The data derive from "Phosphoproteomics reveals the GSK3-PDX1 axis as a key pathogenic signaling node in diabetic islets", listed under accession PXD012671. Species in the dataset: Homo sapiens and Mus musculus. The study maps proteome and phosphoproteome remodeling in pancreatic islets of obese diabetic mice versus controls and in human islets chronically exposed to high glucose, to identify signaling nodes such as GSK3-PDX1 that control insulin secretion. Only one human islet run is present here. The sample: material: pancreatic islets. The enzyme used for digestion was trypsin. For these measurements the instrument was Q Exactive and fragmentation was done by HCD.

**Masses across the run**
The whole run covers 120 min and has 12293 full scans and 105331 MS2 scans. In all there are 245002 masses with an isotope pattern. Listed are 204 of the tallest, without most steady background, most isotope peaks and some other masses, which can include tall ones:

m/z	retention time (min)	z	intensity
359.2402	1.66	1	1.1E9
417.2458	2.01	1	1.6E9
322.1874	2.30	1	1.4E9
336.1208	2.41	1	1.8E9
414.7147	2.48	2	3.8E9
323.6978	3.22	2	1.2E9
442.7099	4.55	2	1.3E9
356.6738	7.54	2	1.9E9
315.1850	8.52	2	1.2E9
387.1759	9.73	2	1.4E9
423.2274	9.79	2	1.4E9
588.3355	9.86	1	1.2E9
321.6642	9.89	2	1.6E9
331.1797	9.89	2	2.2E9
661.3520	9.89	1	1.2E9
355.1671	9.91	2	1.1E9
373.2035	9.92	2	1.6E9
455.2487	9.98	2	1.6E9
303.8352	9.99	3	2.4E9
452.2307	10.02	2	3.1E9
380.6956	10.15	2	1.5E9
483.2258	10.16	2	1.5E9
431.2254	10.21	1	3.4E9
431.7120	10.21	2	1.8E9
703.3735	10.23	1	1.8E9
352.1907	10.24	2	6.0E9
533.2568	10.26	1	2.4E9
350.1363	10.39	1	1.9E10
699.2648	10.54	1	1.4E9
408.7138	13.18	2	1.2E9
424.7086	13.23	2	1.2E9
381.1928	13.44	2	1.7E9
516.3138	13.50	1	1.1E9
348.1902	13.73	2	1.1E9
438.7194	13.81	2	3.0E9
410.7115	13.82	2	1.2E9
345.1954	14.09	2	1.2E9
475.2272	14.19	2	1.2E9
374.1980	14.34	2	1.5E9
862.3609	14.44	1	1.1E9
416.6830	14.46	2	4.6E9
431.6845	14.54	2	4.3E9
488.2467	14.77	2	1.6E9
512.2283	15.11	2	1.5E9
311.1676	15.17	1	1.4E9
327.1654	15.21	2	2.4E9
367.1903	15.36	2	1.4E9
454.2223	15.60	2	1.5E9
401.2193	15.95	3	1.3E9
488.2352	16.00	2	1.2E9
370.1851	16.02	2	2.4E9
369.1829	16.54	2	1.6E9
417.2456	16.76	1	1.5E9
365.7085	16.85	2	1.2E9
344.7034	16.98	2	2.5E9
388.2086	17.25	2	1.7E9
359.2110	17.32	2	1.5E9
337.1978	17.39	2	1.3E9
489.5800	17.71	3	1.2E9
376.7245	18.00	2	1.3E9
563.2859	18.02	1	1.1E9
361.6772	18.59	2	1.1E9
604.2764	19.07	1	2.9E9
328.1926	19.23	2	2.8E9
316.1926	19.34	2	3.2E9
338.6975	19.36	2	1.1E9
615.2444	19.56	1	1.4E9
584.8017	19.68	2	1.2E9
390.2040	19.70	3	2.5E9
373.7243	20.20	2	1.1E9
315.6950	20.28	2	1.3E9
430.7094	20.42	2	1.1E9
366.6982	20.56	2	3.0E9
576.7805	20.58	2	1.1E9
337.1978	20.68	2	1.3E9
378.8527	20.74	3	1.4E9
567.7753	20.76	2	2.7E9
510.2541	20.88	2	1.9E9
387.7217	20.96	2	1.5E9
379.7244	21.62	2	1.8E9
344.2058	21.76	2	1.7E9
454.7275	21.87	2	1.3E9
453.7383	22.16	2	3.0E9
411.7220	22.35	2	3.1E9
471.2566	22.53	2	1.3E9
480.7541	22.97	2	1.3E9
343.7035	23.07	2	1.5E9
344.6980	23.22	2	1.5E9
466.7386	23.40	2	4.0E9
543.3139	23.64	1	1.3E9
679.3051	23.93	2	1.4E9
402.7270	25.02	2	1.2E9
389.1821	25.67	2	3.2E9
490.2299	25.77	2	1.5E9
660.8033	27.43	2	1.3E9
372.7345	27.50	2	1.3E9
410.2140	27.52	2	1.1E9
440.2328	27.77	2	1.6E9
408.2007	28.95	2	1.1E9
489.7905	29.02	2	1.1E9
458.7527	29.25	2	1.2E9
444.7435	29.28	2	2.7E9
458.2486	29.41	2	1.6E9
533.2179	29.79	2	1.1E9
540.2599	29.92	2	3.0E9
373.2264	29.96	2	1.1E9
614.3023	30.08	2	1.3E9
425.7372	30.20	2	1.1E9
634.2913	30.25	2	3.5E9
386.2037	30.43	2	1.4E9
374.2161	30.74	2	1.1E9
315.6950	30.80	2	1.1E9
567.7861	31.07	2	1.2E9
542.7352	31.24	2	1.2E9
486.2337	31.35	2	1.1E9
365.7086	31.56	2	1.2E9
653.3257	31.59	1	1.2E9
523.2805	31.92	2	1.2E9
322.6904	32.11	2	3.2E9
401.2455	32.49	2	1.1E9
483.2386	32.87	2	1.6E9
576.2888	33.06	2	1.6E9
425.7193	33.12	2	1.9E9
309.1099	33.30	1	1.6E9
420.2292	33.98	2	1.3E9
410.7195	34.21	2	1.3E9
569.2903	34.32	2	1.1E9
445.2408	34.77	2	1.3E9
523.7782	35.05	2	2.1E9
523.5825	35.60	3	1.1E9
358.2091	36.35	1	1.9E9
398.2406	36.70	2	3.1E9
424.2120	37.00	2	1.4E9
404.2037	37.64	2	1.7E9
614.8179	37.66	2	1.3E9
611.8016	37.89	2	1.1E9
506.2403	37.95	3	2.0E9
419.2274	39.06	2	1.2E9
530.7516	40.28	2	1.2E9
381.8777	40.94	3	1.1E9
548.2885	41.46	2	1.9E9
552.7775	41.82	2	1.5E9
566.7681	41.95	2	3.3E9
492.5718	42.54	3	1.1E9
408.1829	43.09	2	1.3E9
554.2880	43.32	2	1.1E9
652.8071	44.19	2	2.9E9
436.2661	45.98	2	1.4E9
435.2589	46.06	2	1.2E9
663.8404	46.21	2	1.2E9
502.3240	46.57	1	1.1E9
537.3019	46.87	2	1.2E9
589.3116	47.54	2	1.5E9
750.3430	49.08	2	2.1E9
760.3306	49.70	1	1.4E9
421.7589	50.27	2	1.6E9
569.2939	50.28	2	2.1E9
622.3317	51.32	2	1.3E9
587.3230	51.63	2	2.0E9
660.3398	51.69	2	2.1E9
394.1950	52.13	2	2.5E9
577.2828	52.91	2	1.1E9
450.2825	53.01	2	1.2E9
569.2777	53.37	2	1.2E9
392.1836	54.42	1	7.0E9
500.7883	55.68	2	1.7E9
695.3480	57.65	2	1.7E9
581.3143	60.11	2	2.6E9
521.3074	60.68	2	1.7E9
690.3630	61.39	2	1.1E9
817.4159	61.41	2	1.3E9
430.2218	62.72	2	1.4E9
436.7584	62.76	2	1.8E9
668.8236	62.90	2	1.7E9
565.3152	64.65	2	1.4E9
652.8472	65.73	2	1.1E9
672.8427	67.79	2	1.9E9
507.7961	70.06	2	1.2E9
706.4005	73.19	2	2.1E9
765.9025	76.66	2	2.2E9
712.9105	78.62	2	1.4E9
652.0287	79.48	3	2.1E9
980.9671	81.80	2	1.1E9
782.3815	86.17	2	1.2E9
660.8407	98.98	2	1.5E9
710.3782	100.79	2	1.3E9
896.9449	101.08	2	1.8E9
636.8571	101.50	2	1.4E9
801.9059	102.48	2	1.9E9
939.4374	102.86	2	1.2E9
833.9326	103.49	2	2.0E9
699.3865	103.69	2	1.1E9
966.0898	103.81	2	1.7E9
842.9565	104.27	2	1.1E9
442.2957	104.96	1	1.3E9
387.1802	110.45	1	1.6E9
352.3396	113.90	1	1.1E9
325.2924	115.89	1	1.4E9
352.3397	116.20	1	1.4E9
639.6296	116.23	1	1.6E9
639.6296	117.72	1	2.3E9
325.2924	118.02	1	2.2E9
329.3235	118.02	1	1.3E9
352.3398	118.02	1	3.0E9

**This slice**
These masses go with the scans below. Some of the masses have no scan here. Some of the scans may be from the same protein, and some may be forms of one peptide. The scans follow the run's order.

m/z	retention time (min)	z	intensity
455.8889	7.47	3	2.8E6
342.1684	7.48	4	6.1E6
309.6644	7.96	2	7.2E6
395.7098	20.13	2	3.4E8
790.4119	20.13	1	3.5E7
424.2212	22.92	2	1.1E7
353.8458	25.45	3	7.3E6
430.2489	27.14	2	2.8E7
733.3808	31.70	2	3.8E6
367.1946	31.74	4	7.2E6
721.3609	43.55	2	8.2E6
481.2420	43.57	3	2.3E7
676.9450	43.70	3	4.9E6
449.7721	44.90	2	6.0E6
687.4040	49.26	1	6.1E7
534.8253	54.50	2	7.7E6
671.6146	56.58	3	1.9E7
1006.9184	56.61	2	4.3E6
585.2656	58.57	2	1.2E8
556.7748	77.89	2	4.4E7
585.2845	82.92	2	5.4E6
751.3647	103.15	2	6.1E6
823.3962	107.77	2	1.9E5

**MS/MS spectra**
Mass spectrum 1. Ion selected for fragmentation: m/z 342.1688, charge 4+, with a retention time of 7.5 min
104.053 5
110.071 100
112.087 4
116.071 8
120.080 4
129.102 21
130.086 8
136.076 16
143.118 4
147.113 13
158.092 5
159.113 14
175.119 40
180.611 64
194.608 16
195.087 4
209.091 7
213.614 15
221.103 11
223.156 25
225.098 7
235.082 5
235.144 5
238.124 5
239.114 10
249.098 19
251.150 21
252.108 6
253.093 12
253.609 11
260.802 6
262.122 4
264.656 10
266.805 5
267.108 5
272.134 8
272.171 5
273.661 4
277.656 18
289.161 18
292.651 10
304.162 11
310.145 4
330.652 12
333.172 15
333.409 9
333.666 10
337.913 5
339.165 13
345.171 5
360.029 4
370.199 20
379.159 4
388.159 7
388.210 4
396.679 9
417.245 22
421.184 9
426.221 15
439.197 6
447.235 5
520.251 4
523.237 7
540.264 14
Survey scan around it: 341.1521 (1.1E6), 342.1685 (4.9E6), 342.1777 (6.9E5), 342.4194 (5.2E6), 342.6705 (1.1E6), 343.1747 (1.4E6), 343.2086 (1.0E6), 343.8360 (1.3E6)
Proposed peptide: HLHSVDHNHNR
Confidence: 99%
Also possible: none in contention
Protein: A-kinase anchor protein 8 (AKAP8, O43823)
Ion assignments: 110.071: imm H, 112.087: imm R-NH3, 158.092: y1-NH3, 175.119: y1, 194.608: b3^2+, 213.614: y3^2+, 223.156: a2, 225.098: HS internal, 238.124: b4^2+, 251.150: b2, 252.108: HN internal, 253.093: DH internal, 262.122: y4-NH3^2+, 272.134: y2-NH3, 289.161: y2, 330.652: y5-NH3^2+, 337.913: precursor-NH3^4+, 339.165: y5^2+, 345.171: b6^2+, 370.199: b3-H2O, 388.210: b3, 396.679: y6^2+, 426.221: y3, 439.197: HSVD internal, 523.237: y4-NH3, 540.264: y4

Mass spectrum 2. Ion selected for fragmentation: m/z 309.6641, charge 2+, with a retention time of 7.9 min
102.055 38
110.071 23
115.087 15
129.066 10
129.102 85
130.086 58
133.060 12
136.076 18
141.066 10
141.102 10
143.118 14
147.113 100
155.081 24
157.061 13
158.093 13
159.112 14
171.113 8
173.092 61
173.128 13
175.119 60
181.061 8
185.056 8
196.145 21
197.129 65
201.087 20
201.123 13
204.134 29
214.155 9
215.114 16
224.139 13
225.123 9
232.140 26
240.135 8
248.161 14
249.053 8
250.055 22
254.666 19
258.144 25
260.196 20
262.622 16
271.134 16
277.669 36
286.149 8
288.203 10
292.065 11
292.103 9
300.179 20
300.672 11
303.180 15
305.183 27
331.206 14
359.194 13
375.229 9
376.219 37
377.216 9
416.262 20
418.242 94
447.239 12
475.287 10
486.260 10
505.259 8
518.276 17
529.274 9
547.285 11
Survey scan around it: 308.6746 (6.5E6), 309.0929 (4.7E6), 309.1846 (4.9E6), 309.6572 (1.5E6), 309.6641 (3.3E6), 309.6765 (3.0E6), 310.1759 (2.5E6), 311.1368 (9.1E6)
Proposed peptide: no reliable match

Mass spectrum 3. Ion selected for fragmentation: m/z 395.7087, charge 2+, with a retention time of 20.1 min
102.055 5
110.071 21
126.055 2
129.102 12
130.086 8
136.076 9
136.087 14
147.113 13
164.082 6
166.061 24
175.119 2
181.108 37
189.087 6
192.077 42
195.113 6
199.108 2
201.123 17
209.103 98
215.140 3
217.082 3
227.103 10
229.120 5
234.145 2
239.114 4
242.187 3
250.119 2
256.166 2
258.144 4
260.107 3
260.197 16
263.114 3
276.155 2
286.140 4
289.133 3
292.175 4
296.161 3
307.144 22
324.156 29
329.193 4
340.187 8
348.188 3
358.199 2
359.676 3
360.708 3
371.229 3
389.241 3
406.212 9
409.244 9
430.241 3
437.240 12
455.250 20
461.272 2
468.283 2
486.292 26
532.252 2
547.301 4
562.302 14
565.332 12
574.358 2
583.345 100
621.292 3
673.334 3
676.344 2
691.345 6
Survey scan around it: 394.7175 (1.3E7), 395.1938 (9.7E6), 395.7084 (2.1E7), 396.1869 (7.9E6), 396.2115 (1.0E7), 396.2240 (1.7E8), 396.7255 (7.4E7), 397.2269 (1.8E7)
Proposed peptide: VEGVVC(cam)K
Confidence: 90%
Also possible: none in contention
Protein: Retinol-binding protein 1 (RBP1, P09455)
Ion assignments: 102.055: imm E, 129.102: y1-H2O, 130.086: y1-NH3, 147.113: y1, 201.123: a2, 229.120: b2, 258.144: a3, 286.140: b3, 289.133: y2-H2O, 307.144: y2, 406.212: y3, 562.302: y5, 673.334: y6-H2O, 691.345: y6

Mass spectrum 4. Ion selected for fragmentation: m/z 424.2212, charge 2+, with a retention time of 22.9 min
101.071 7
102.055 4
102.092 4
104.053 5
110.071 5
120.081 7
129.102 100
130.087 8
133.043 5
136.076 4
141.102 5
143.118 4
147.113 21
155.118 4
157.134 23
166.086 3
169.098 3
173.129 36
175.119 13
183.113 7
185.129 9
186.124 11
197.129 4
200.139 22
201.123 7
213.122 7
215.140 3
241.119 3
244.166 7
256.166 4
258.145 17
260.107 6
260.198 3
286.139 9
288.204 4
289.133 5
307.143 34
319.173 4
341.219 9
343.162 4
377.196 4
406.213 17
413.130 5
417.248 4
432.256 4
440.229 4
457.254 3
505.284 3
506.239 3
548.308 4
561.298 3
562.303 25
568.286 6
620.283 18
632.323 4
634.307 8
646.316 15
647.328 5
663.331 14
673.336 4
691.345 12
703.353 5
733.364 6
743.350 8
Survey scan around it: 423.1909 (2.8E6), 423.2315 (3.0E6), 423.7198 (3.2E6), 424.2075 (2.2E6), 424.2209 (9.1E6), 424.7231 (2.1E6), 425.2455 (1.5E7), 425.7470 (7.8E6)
Relative to scan 3, this peptide measures about 57.02 Da heavier. The peaks in common include scan 3's y1, y2, y3, y5 and y6. Shifted by that mass: scan 3's b2 to 286.139, b3 to 343.162.
Proposed peptide: (cam)-VEGVVC(cam)K
Confidence: 90%
Also possible: none in contention
Protein: Retinol-binding protein 1 (RBP1, P09455)
Ion assignments: 102.055: imm E, 129.102: a1, 130.087: y1-NH3, 133.043: imm C(cam), 147.113: y1, 256.166: GVV internal, 258.145: a2, 260.107: VC(cam) internal, 286.139: b2, 289.133: y2-H2O, 307.143: y2, 343.162: b3, 406.213: y3, 505.284: y4, 562.303: y5, 673.336: y6-H2O, 691.345: y6

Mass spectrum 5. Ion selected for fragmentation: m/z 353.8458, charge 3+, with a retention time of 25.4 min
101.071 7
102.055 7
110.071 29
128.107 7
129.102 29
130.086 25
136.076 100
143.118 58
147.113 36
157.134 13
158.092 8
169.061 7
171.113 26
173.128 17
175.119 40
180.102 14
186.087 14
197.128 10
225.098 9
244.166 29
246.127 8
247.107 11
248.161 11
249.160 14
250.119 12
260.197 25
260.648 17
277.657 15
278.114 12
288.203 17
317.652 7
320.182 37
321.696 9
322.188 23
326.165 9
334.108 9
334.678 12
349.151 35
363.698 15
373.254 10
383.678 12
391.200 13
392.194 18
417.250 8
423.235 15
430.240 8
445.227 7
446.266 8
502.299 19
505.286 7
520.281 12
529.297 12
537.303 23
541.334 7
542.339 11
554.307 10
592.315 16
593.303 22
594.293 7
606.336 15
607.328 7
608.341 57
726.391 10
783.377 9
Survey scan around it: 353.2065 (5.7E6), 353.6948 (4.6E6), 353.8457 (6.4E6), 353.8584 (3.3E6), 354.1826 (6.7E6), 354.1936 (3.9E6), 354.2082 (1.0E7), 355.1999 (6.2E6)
Proposed peptide: LYN(deam)NHEIR
Confidence: 90%
Also possible: LYNN(deam)HEIR [10%]
Protein: Heterogeneous nuclear ribonucleoprotein Q (SYNCRIP, O60506)
Ion assignments, assuming the first: 102.055: imm E, 110.071: imm H, 136.076: imm Y, 158.092: y1-NH3, 175.119: y1, 249.160: a2, 277.657: y4^2+, 288.203: y2, 326.165: y5-NH3^2+, 334.678: y5^2+, 383.678: y6-NH3^2+, 392.194: y6^2+, 417.250: y3, 554.307: y4, 783.377: y6

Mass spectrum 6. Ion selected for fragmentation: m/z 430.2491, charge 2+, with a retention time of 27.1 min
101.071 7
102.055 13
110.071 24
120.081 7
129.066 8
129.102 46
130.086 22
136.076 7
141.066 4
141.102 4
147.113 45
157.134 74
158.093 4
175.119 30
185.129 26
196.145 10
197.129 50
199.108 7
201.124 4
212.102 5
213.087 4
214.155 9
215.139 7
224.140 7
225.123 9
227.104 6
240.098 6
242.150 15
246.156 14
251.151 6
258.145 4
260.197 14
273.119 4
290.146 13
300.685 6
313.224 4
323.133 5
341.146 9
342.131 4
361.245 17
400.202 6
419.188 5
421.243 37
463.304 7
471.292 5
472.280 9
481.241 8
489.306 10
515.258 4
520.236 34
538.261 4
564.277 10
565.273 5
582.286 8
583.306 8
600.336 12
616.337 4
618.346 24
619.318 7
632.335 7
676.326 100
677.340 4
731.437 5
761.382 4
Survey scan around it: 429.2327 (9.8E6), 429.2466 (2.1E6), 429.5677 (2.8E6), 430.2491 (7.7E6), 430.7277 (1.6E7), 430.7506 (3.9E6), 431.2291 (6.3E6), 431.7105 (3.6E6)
Proposed peptide: QLEQTLK
Confidence: 99%
Also possible: none in contention
Protein: Arfaptin-1 (ARFIP1, P53367)
Ion assignments: 101.071: a1, 102.055: imm E, 129.102: y1-H2O, 130.086: y1-NH3, 147.113: y1, 214.155: a2, 224.140: b2-H2O, 225.123: b2-NH3, 242.150: b2, 260.197: y2, 361.245: y3, 421.243: precursor-H2O^2+, 471.292: y4-H2O, 472.280: y4-NH3, 481.241: b4-H2O, 489.306: y4, 582.286: b5-H2O, 600.336: y5-H2O, 618.346: y5, 731.437: y6

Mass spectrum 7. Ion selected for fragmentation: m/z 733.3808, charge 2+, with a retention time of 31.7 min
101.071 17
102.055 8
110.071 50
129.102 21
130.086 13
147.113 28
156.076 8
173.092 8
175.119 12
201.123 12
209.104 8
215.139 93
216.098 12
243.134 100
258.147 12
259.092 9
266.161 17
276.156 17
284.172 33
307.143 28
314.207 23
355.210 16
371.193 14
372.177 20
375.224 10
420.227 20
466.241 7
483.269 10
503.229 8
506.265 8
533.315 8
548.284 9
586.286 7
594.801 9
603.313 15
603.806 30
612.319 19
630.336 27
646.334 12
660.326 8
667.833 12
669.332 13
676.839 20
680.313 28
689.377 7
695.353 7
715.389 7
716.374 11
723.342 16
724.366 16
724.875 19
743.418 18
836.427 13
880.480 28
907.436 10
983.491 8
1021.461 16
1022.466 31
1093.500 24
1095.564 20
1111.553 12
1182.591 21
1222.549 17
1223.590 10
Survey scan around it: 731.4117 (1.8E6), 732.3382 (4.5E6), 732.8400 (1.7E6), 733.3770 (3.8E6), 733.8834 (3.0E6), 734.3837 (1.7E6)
Proposed peptide: IEQSQHLFQAHK
Confidence: 99%
Also possible: none in contention
Protein: Arfaptin-1 (ARFIP1, P53367)
Ion assignments: 101.071: imm Q, 102.055: imm E, 110.071: imm H, 129.102: y1-H2O, 130.086: y1-NH3, 147.113: y1, 209.104: AH internal, 215.139: a2, 216.098: QS internal, 243.134: b2, 266.161: y2-H2O, 284.172: y2, 355.210: y3, 371.193: b3, 466.241: y4-NH3, 483.269: y4, 548.284: y9^2+, 586.286: b5, 603.313: y10-H2O^2+, 603.806: y10-NH3^2+, 612.319: y10^2+, 630.336: y5, 660.326: b11^2+, 667.833: y11-H2O^2+, 676.839: y11^2+, 695.353: a6, 723.342: b6, 724.875: precursor-NH3^2+, 743.418: y6, 836.427: b7, 880.480: y7, 983.491: b8, 1095.564: y9, 1111.553: b9, 1182.591: b10

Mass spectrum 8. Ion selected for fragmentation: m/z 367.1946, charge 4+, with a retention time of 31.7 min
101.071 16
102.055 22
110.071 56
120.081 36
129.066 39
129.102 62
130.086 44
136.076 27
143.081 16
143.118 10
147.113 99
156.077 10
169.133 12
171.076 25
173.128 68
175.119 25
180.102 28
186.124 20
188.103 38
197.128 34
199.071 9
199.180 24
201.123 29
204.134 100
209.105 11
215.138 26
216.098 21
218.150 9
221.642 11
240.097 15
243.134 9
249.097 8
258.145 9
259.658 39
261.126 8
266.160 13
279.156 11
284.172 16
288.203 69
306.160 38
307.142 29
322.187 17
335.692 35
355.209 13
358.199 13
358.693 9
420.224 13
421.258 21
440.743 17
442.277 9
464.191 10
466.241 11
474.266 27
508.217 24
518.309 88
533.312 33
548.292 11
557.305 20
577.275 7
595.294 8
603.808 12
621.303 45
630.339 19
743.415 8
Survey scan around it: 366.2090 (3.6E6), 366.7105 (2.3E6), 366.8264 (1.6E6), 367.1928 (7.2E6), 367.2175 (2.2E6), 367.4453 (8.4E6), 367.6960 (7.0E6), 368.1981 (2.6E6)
Same neutral mass as scan 7, in a different charge state and at about the same time. Recurring here: scan 7's b2, y1, y2, y3, y5, y6 and y9^2+.
Proposed peptide: IEQSQHLFQAHK
Confidence: 99%
Also possible: none in contention
Protein: Arfaptin-1 (ARFIP1, P53367)
Ion assignments: 101.071: imm Q, 102.055: imm E, 110.071: imm H, 120.081: imm F, 129.102: y1-H2O, 130.086: y1-NH3, 147.113: y1, 215.138: a2, 243.134: b2, 266.160: y2-H2O, 284.172: y2, 355.209: y3, 440.743: y7^2+, 466.241: y4-NH3, 548.292: y9^2+, 603.808: y10-NH3^2+, 630.339: y5, 743.415: y6

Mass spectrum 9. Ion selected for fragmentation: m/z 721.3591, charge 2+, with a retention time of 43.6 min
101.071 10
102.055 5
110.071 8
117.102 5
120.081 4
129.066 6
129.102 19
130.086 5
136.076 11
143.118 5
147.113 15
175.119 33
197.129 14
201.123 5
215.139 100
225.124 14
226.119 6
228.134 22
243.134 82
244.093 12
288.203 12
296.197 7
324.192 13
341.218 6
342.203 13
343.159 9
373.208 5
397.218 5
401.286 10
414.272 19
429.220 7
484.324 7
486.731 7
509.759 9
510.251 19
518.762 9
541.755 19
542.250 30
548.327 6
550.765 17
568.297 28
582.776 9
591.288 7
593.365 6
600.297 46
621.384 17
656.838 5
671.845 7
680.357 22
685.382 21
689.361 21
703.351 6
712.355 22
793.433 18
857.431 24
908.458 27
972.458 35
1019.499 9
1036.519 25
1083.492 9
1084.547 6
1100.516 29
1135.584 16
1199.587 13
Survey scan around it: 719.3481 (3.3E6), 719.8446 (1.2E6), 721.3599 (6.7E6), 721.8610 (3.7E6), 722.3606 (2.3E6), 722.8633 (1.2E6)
Proposed peptide: EIVQDGDHM(ox)IIR
Confidence: 99%
Also possible: none in contention
Protein: Retinol-binding protein 1 (RBP1, P09455)
Ion assignments: 101.071: imm Q, 102.055: a1, 110.071: imm H, 175.119: y1, 215.139: a2, 225.124: b2-H2O, 228.134: VQ internal, 243.134: b2, 244.093: QD internal, 288.203: y2, 324.192: b3-H2O, 341.218: IVQ internal, 342.203: b3, 343.159: VQD internal, 397.218: y7-CH4SO^2+, 401.286: y3, 429.220: y7^2+, 484.324: y4-CH4SO, 486.731: y8^2+, 518.762: y9-CH4SO^2+, 541.755: y9-H2O^2+, 542.250: y9-NH3^2+, 548.327: y4, 550.765: y9^2+, 568.297: y10-CH4SO^2+, 591.288: y10-H2O^2+, 600.297: y10^2+, 621.384: y5-CH4SO, 656.838: y11^2+, 685.382: y5, 689.361: precursor-CH4SO^2+, 712.355: precursor-H2O^2+, 793.433: y7-CH4SO, 857.431: y7, 908.458: y8-CH4SO, 972.458: y8, 1036.519: y9-CH4SO, 1083.492: y9-NH3, 1100.516: y9, 1135.584: y10-CH4SO, 1199.587: y10

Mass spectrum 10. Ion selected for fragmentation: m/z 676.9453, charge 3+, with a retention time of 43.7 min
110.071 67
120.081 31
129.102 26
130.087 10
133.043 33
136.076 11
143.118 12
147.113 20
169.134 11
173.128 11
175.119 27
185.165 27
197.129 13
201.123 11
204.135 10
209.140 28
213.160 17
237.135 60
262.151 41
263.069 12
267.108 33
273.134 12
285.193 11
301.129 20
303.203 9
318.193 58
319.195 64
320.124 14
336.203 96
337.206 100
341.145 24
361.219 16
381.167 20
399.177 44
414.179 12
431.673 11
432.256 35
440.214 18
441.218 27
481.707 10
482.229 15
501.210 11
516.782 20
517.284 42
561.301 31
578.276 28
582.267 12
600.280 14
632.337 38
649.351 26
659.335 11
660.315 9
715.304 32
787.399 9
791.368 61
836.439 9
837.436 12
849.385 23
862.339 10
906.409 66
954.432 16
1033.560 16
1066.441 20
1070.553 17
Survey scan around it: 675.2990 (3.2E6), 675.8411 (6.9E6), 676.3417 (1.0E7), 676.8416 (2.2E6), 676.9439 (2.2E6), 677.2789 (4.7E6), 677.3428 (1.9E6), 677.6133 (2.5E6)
Proposed peptide: HEFSVDM(ox)TC(cam)GGC(cam)AEAVSR
Confidence: 99%
Also possible: none in contention
Protein: Copper transport protein ATOX1 (ATOX1, O00244)
Ion assignments: 110.071: imm H, 120.081: imm F, 133.043: imm C(cam), 175.119: y1, 262.151: y2, 267.108: b2, 361.219: y3, 414.179: b3, 431.673: b7^2+, 432.256: y4, 501.210: b4, 561.301: y5, 582.267: b5-H2O, 600.280: b5, 632.337: y6, 715.304: b6, 849.385: y8, 862.339: b7, 906.409: y9, 1066.441: y10

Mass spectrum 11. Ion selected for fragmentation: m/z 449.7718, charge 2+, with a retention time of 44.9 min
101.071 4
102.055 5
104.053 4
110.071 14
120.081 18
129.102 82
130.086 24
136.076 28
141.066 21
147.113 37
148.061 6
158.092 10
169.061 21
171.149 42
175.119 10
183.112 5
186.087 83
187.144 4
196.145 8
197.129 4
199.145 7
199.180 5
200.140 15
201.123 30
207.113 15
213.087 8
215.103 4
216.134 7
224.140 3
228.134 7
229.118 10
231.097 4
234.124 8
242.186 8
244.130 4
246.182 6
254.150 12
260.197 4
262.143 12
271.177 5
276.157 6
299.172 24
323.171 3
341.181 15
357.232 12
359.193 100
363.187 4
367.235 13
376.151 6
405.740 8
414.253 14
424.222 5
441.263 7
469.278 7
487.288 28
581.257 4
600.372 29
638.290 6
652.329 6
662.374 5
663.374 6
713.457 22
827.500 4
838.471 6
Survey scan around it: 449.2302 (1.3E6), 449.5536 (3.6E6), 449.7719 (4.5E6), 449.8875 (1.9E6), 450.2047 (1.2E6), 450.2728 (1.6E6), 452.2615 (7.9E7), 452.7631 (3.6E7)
Proposed peptide: ANLLKPDK
Confidence: 99%
Also possible: none in contention
Protein: Retinol-binding protein 1 (RBP1, P09455)
Ion assignments: 129.102: y1-H2O, 130.086: y1-NH3, 147.113: y1, 158.092: a2, 169.061: b2-NH3, 186.087: b2, 200.140: NL-CO internal, 213.087: PD internal, 228.134: NL internal, 242.186: LK internal, 244.130: y2-H2O, 262.143: y2, 271.177: a3, 299.172: b3, 341.181: y3-H2O, 357.232: y6^2+, 359.193: y3, 405.740: y7-NH3^2+, 414.253: y7^2+, 441.263: precursor-NH3^2+, 469.278: y4-H2O, 487.288: y4, 600.372: y5, 713.457: y6, 827.500: y7

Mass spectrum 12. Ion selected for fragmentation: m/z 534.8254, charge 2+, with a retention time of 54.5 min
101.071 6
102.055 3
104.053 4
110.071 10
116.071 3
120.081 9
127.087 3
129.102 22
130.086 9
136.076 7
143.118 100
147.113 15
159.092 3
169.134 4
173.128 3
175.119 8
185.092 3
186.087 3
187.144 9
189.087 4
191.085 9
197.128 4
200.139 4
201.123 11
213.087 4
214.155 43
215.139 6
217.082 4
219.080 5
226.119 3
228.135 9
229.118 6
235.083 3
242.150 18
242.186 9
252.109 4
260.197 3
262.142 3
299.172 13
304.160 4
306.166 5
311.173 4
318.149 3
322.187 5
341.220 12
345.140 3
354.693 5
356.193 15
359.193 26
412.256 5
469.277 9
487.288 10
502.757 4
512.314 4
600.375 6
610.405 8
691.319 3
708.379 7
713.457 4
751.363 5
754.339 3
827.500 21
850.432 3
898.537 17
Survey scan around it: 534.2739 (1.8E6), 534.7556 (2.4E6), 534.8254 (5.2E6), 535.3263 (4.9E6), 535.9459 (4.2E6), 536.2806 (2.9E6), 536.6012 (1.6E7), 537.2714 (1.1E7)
Compared with scan 11, the neutral mass is about 170.11 Da heavier. Recurring here: that scan's y1, y2, y3, y4, y5, y6 and y7. Moved by the same mass: scan 11's b2 to 356.193 (b3 here), b3 to 469.277 (b4 here).
Proposed peptide: (cam)-IANLLKPDK
Confidence: 90%
Also possible: none in contention
Protein: Retinol-binding protein 1 (RBP1, P09455)
Ion assignments: 129.102: y1-H2O, 130.086: y1-NH3, 143.118: a1, 147.113: y1, 185.092: PD-CO internal, 186.087: AN internal, 200.139: NL-CO internal, 213.087: PD internal, 214.155: a2, 228.135: NL internal, 242.150: b2, 242.186: LK internal, 262.142: y2, 299.172: ANL internal, 341.220: NLL internal, 356.193: b3, 359.193: y3, 412.256: ANLL internal, 469.277: b4, 487.288: y4, 600.375: y5, 713.457: y6, 827.500: y7, 898.537: y8

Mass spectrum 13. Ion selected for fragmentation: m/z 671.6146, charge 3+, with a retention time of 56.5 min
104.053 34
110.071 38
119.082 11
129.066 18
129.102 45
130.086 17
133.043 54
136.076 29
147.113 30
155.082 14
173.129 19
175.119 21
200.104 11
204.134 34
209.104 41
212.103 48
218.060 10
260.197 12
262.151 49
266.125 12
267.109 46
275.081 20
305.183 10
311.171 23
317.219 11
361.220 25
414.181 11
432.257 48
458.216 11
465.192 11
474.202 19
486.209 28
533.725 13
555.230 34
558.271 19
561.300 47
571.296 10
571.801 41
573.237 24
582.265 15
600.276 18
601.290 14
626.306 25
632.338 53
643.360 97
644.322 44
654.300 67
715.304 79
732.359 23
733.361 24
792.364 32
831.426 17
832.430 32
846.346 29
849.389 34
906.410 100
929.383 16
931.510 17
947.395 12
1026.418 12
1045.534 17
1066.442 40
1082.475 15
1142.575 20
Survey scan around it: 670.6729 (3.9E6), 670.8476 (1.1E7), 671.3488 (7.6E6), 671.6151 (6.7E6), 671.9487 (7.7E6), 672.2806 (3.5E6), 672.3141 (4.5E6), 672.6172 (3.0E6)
Against scan 10, this peptide measures about 15.99 Da lighter. Shared peaks include scan 10's y2, y3, y4, y5, y6, y8, y9 and y10. Shifted by that mass: scan 10's b7 to 846.346.
Proposed peptide: HEFSVDMTC(cam)GGC(cam)AEAVSR
Confidence: 99%
Also possible: none in contention
Protein: Copper transport protein ATOX1 (ATOX1, O00244)
Ion assignments: 104.053: imm M, 110.071: imm H, 133.043: imm C(cam), 175.119: y1, 218.060: C(cam)G internal, 262.151: y2, 267.109: b2, 275.081: C(cam)GG internal, 361.220: y3, 414.181: b3, 432.257: y4, 465.192: b8-H2O^2+, 474.202: b8^2+, 533.725: y10^2+, 561.300: y5, 582.265: b5-H2O, 600.276: b5, 632.338: y6, 715.304: b6, 792.364: y7, 846.346: b7, 849.389: y8, 906.410: y9, 929.383: b8-H2O, 947.395: b8, 1066.442: y10
Probably mixed in: GAAPNVVYTYTGK, 2+, precursor 670.85. Ions: 129.066: b2, 147.113: y1, 200.104: b3, 204.134: y2, 305.183: y3, 732.359: y6, 831.426: y7

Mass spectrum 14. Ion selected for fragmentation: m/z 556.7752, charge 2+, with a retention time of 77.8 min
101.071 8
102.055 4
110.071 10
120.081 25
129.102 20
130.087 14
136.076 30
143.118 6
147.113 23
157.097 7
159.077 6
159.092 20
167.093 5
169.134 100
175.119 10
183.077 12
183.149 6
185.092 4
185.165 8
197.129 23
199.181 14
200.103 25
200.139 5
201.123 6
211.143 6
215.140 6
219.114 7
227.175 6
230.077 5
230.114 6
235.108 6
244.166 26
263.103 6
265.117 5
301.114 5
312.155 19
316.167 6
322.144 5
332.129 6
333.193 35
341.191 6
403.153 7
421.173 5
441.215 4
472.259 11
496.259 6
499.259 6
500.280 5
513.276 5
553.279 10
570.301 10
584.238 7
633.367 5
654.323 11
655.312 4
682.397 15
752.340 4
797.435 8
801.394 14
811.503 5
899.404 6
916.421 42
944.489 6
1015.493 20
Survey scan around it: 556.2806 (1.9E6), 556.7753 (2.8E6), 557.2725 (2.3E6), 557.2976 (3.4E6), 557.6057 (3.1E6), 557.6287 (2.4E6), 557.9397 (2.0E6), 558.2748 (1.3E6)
Proposed peptide: PVDFTGYWK
Confidence: 99%
Also possible: none in contention
Protein: Retinol-binding protein 1 (RBP1, P09455)
Ion assignments: 120.081: imm F, 129.102: y1-H2O, 130.087: y1-NH3, 136.076: imm Y, 147.113: y1, 159.077: TG internal, 159.092: imm W, 169.134: a2, 197.129: b2, 235.108: DF-CO internal, 263.103: DF internal, 312.155: b3, 316.167: y2-NH3, 333.193: y2, 421.173: DFTG internal, 441.215: b4-H2O, 496.259: y3, 553.279: y4, 654.323: y5, 801.394: y6, 916.421: y7, 1015.493: y8

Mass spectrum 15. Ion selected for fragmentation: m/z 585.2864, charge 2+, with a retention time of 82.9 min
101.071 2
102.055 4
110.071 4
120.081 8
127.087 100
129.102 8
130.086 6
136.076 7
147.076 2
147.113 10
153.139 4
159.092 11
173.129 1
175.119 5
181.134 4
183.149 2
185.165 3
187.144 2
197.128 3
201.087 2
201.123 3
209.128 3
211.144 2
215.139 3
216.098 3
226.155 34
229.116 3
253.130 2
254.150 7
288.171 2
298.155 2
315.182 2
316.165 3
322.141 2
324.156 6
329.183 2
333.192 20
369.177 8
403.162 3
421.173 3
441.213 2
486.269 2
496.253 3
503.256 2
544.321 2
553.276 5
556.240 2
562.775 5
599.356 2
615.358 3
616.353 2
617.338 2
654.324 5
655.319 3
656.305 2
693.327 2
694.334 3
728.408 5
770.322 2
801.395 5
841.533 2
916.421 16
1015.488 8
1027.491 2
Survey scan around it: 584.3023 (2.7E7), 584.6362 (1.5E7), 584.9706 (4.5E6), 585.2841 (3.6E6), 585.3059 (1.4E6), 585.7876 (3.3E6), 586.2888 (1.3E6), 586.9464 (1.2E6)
Compared with scan 14, the neutral mass is about 57.02 Da heavier. Recurring here: that scan's y1, y2, y3, y4, y5, y6, y7 and y8. Shifted by that mass: that scan's b2 to 254.150, b3 to 369.177.
Proposed peptide: (cam)-PVDFTGYWK
Confidence: 90%
Also possible: none in contention
Protein: Retinol-binding protein 1 (RBP1, P09455)
Ion assignments: 120.081: imm F, 127.087: a1, 129.102: y1-H2O, 130.086: y1-NH3, 136.076: imm Y, 147.113: y1, 159.092: imm W, 226.155: a2, 254.150: b2, 315.182: y2-H2O, 316.165: y2-NH3, 322.141: TGY internal, 333.192: y2, 369.177: b3, 421.173: DFTG internal, 496.253: y3, 553.276: y4, 654.324: y5, 656.305: b6-H2O, 801.395: y6, 916.421: y7, 1015.488: y8

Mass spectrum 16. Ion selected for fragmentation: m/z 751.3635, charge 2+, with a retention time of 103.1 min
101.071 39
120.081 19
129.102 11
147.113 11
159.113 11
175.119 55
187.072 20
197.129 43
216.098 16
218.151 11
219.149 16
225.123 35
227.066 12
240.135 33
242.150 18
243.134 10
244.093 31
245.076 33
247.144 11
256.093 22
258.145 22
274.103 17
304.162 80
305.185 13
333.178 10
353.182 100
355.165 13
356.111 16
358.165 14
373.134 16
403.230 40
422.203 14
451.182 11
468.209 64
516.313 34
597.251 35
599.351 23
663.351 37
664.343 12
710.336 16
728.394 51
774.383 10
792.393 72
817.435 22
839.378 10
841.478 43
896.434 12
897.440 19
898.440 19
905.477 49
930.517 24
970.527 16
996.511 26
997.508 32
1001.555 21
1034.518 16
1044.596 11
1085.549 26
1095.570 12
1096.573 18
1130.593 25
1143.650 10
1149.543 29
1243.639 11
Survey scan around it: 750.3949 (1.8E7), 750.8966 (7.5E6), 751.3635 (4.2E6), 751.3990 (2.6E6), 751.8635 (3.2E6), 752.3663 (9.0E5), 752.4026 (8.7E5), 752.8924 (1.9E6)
Proposed peptide: (pyro)-QLQDELEM(ox)LVER
Confidence: 99%
Also possible: none in contention
Protein: 26S proteasome non-ATPase regulatory subunit 2 (PSMD2, Q13200)
Ion assignments: 101.071: imm Q, 175.119: y1, 197.129: a2, 216.098: QD-CO internal, 225.123: b2, 227.066: DE-H2O internal, 242.150: LQ internal, 243.134: EL internal, 244.093: QD internal, 245.076: DE internal, 304.162: y2, 353.182: b3, 373.134: QDE internal, 403.230: y3, 451.182: b4-NH3, 468.209: b4, 516.313: y4, 597.251: b5, 599.351: y5-CH4SO, 663.351: y5, 710.336: b6, 728.394: y6-CH4SO, 774.383: y6-H2O, 792.393: y6, 839.378: b7, 841.478: y7-CH4SO, 905.477: y7, 970.527: y8-CH4SO, 1034.518: y8, 1085.549: y9-CH4SO, 1149.543: y9

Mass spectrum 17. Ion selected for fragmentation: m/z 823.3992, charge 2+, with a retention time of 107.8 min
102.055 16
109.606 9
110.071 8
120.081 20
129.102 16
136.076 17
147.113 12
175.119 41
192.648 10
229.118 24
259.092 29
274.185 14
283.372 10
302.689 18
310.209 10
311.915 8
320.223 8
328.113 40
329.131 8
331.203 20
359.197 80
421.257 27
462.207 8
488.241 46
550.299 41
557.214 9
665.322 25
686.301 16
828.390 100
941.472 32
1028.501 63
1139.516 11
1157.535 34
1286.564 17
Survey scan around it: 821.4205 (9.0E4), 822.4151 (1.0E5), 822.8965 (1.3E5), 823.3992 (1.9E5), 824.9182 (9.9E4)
Proposed peptide: none found

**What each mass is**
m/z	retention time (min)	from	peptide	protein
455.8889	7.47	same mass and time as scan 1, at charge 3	HLHSVDHNHNR	AKAP8
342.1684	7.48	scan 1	HLHSVDHNHNR	AKAP8
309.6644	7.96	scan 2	unassigned	-
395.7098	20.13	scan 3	VEGVVC(cam)K	RBP1
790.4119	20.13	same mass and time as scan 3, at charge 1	VEGVVC(cam)K	RBP1
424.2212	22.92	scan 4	(cam)-VEGVVC(cam)K	RBP1
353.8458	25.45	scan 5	LYN(deam)NHEIR (site uncertain)	SYNCRIP
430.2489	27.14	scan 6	QLEQTLK	ARFIP1
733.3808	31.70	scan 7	IEQSQHLFQAHK	ARFIP1
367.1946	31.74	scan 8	IEQSQHLFQAHK	ARFIP1
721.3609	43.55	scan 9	EIVQDGDHM(ox)IIR	RBP1
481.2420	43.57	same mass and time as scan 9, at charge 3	EIVQDGDHM(ox)IIR	RBP1
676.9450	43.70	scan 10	HEFSVDM(ox)TC(cam)GGC(cam)AEAVSR	ATOX1
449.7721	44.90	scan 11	ANLLKPDK	RBP1
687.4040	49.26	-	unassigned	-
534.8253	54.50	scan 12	(cam)-IANLLKPDK	RBP1
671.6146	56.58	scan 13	HEFSVDMTC(cam)GGC(cam)AEAVSR	ATOX1
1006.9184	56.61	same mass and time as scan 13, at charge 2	HEFSVDMTC(cam)GGC(cam)AEAVSR	ATOX1
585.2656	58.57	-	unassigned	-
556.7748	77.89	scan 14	PVDFTGYWK	RBP1
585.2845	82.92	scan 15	(cam)-PVDFTGYWK	RBP1
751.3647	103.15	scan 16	(pyro)-QLQDELEM(ox)LVER	PSMD2
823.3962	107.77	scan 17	unassigned	-

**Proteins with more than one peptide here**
- Scans 3, 4, 9, 11, 12, 14 and 15: 5 peptides of Retinol-binding protein 1 (RBP1, P09455). These scans cover residues 2-10, 33-53 and 122-128 of its 135 residues.
- Scans 6, 7 and 8: 2 peptides of Arfaptin-1 (ARFIP1, P53367). These scans cover residues 290-301 and 347-353 of its 373 residues.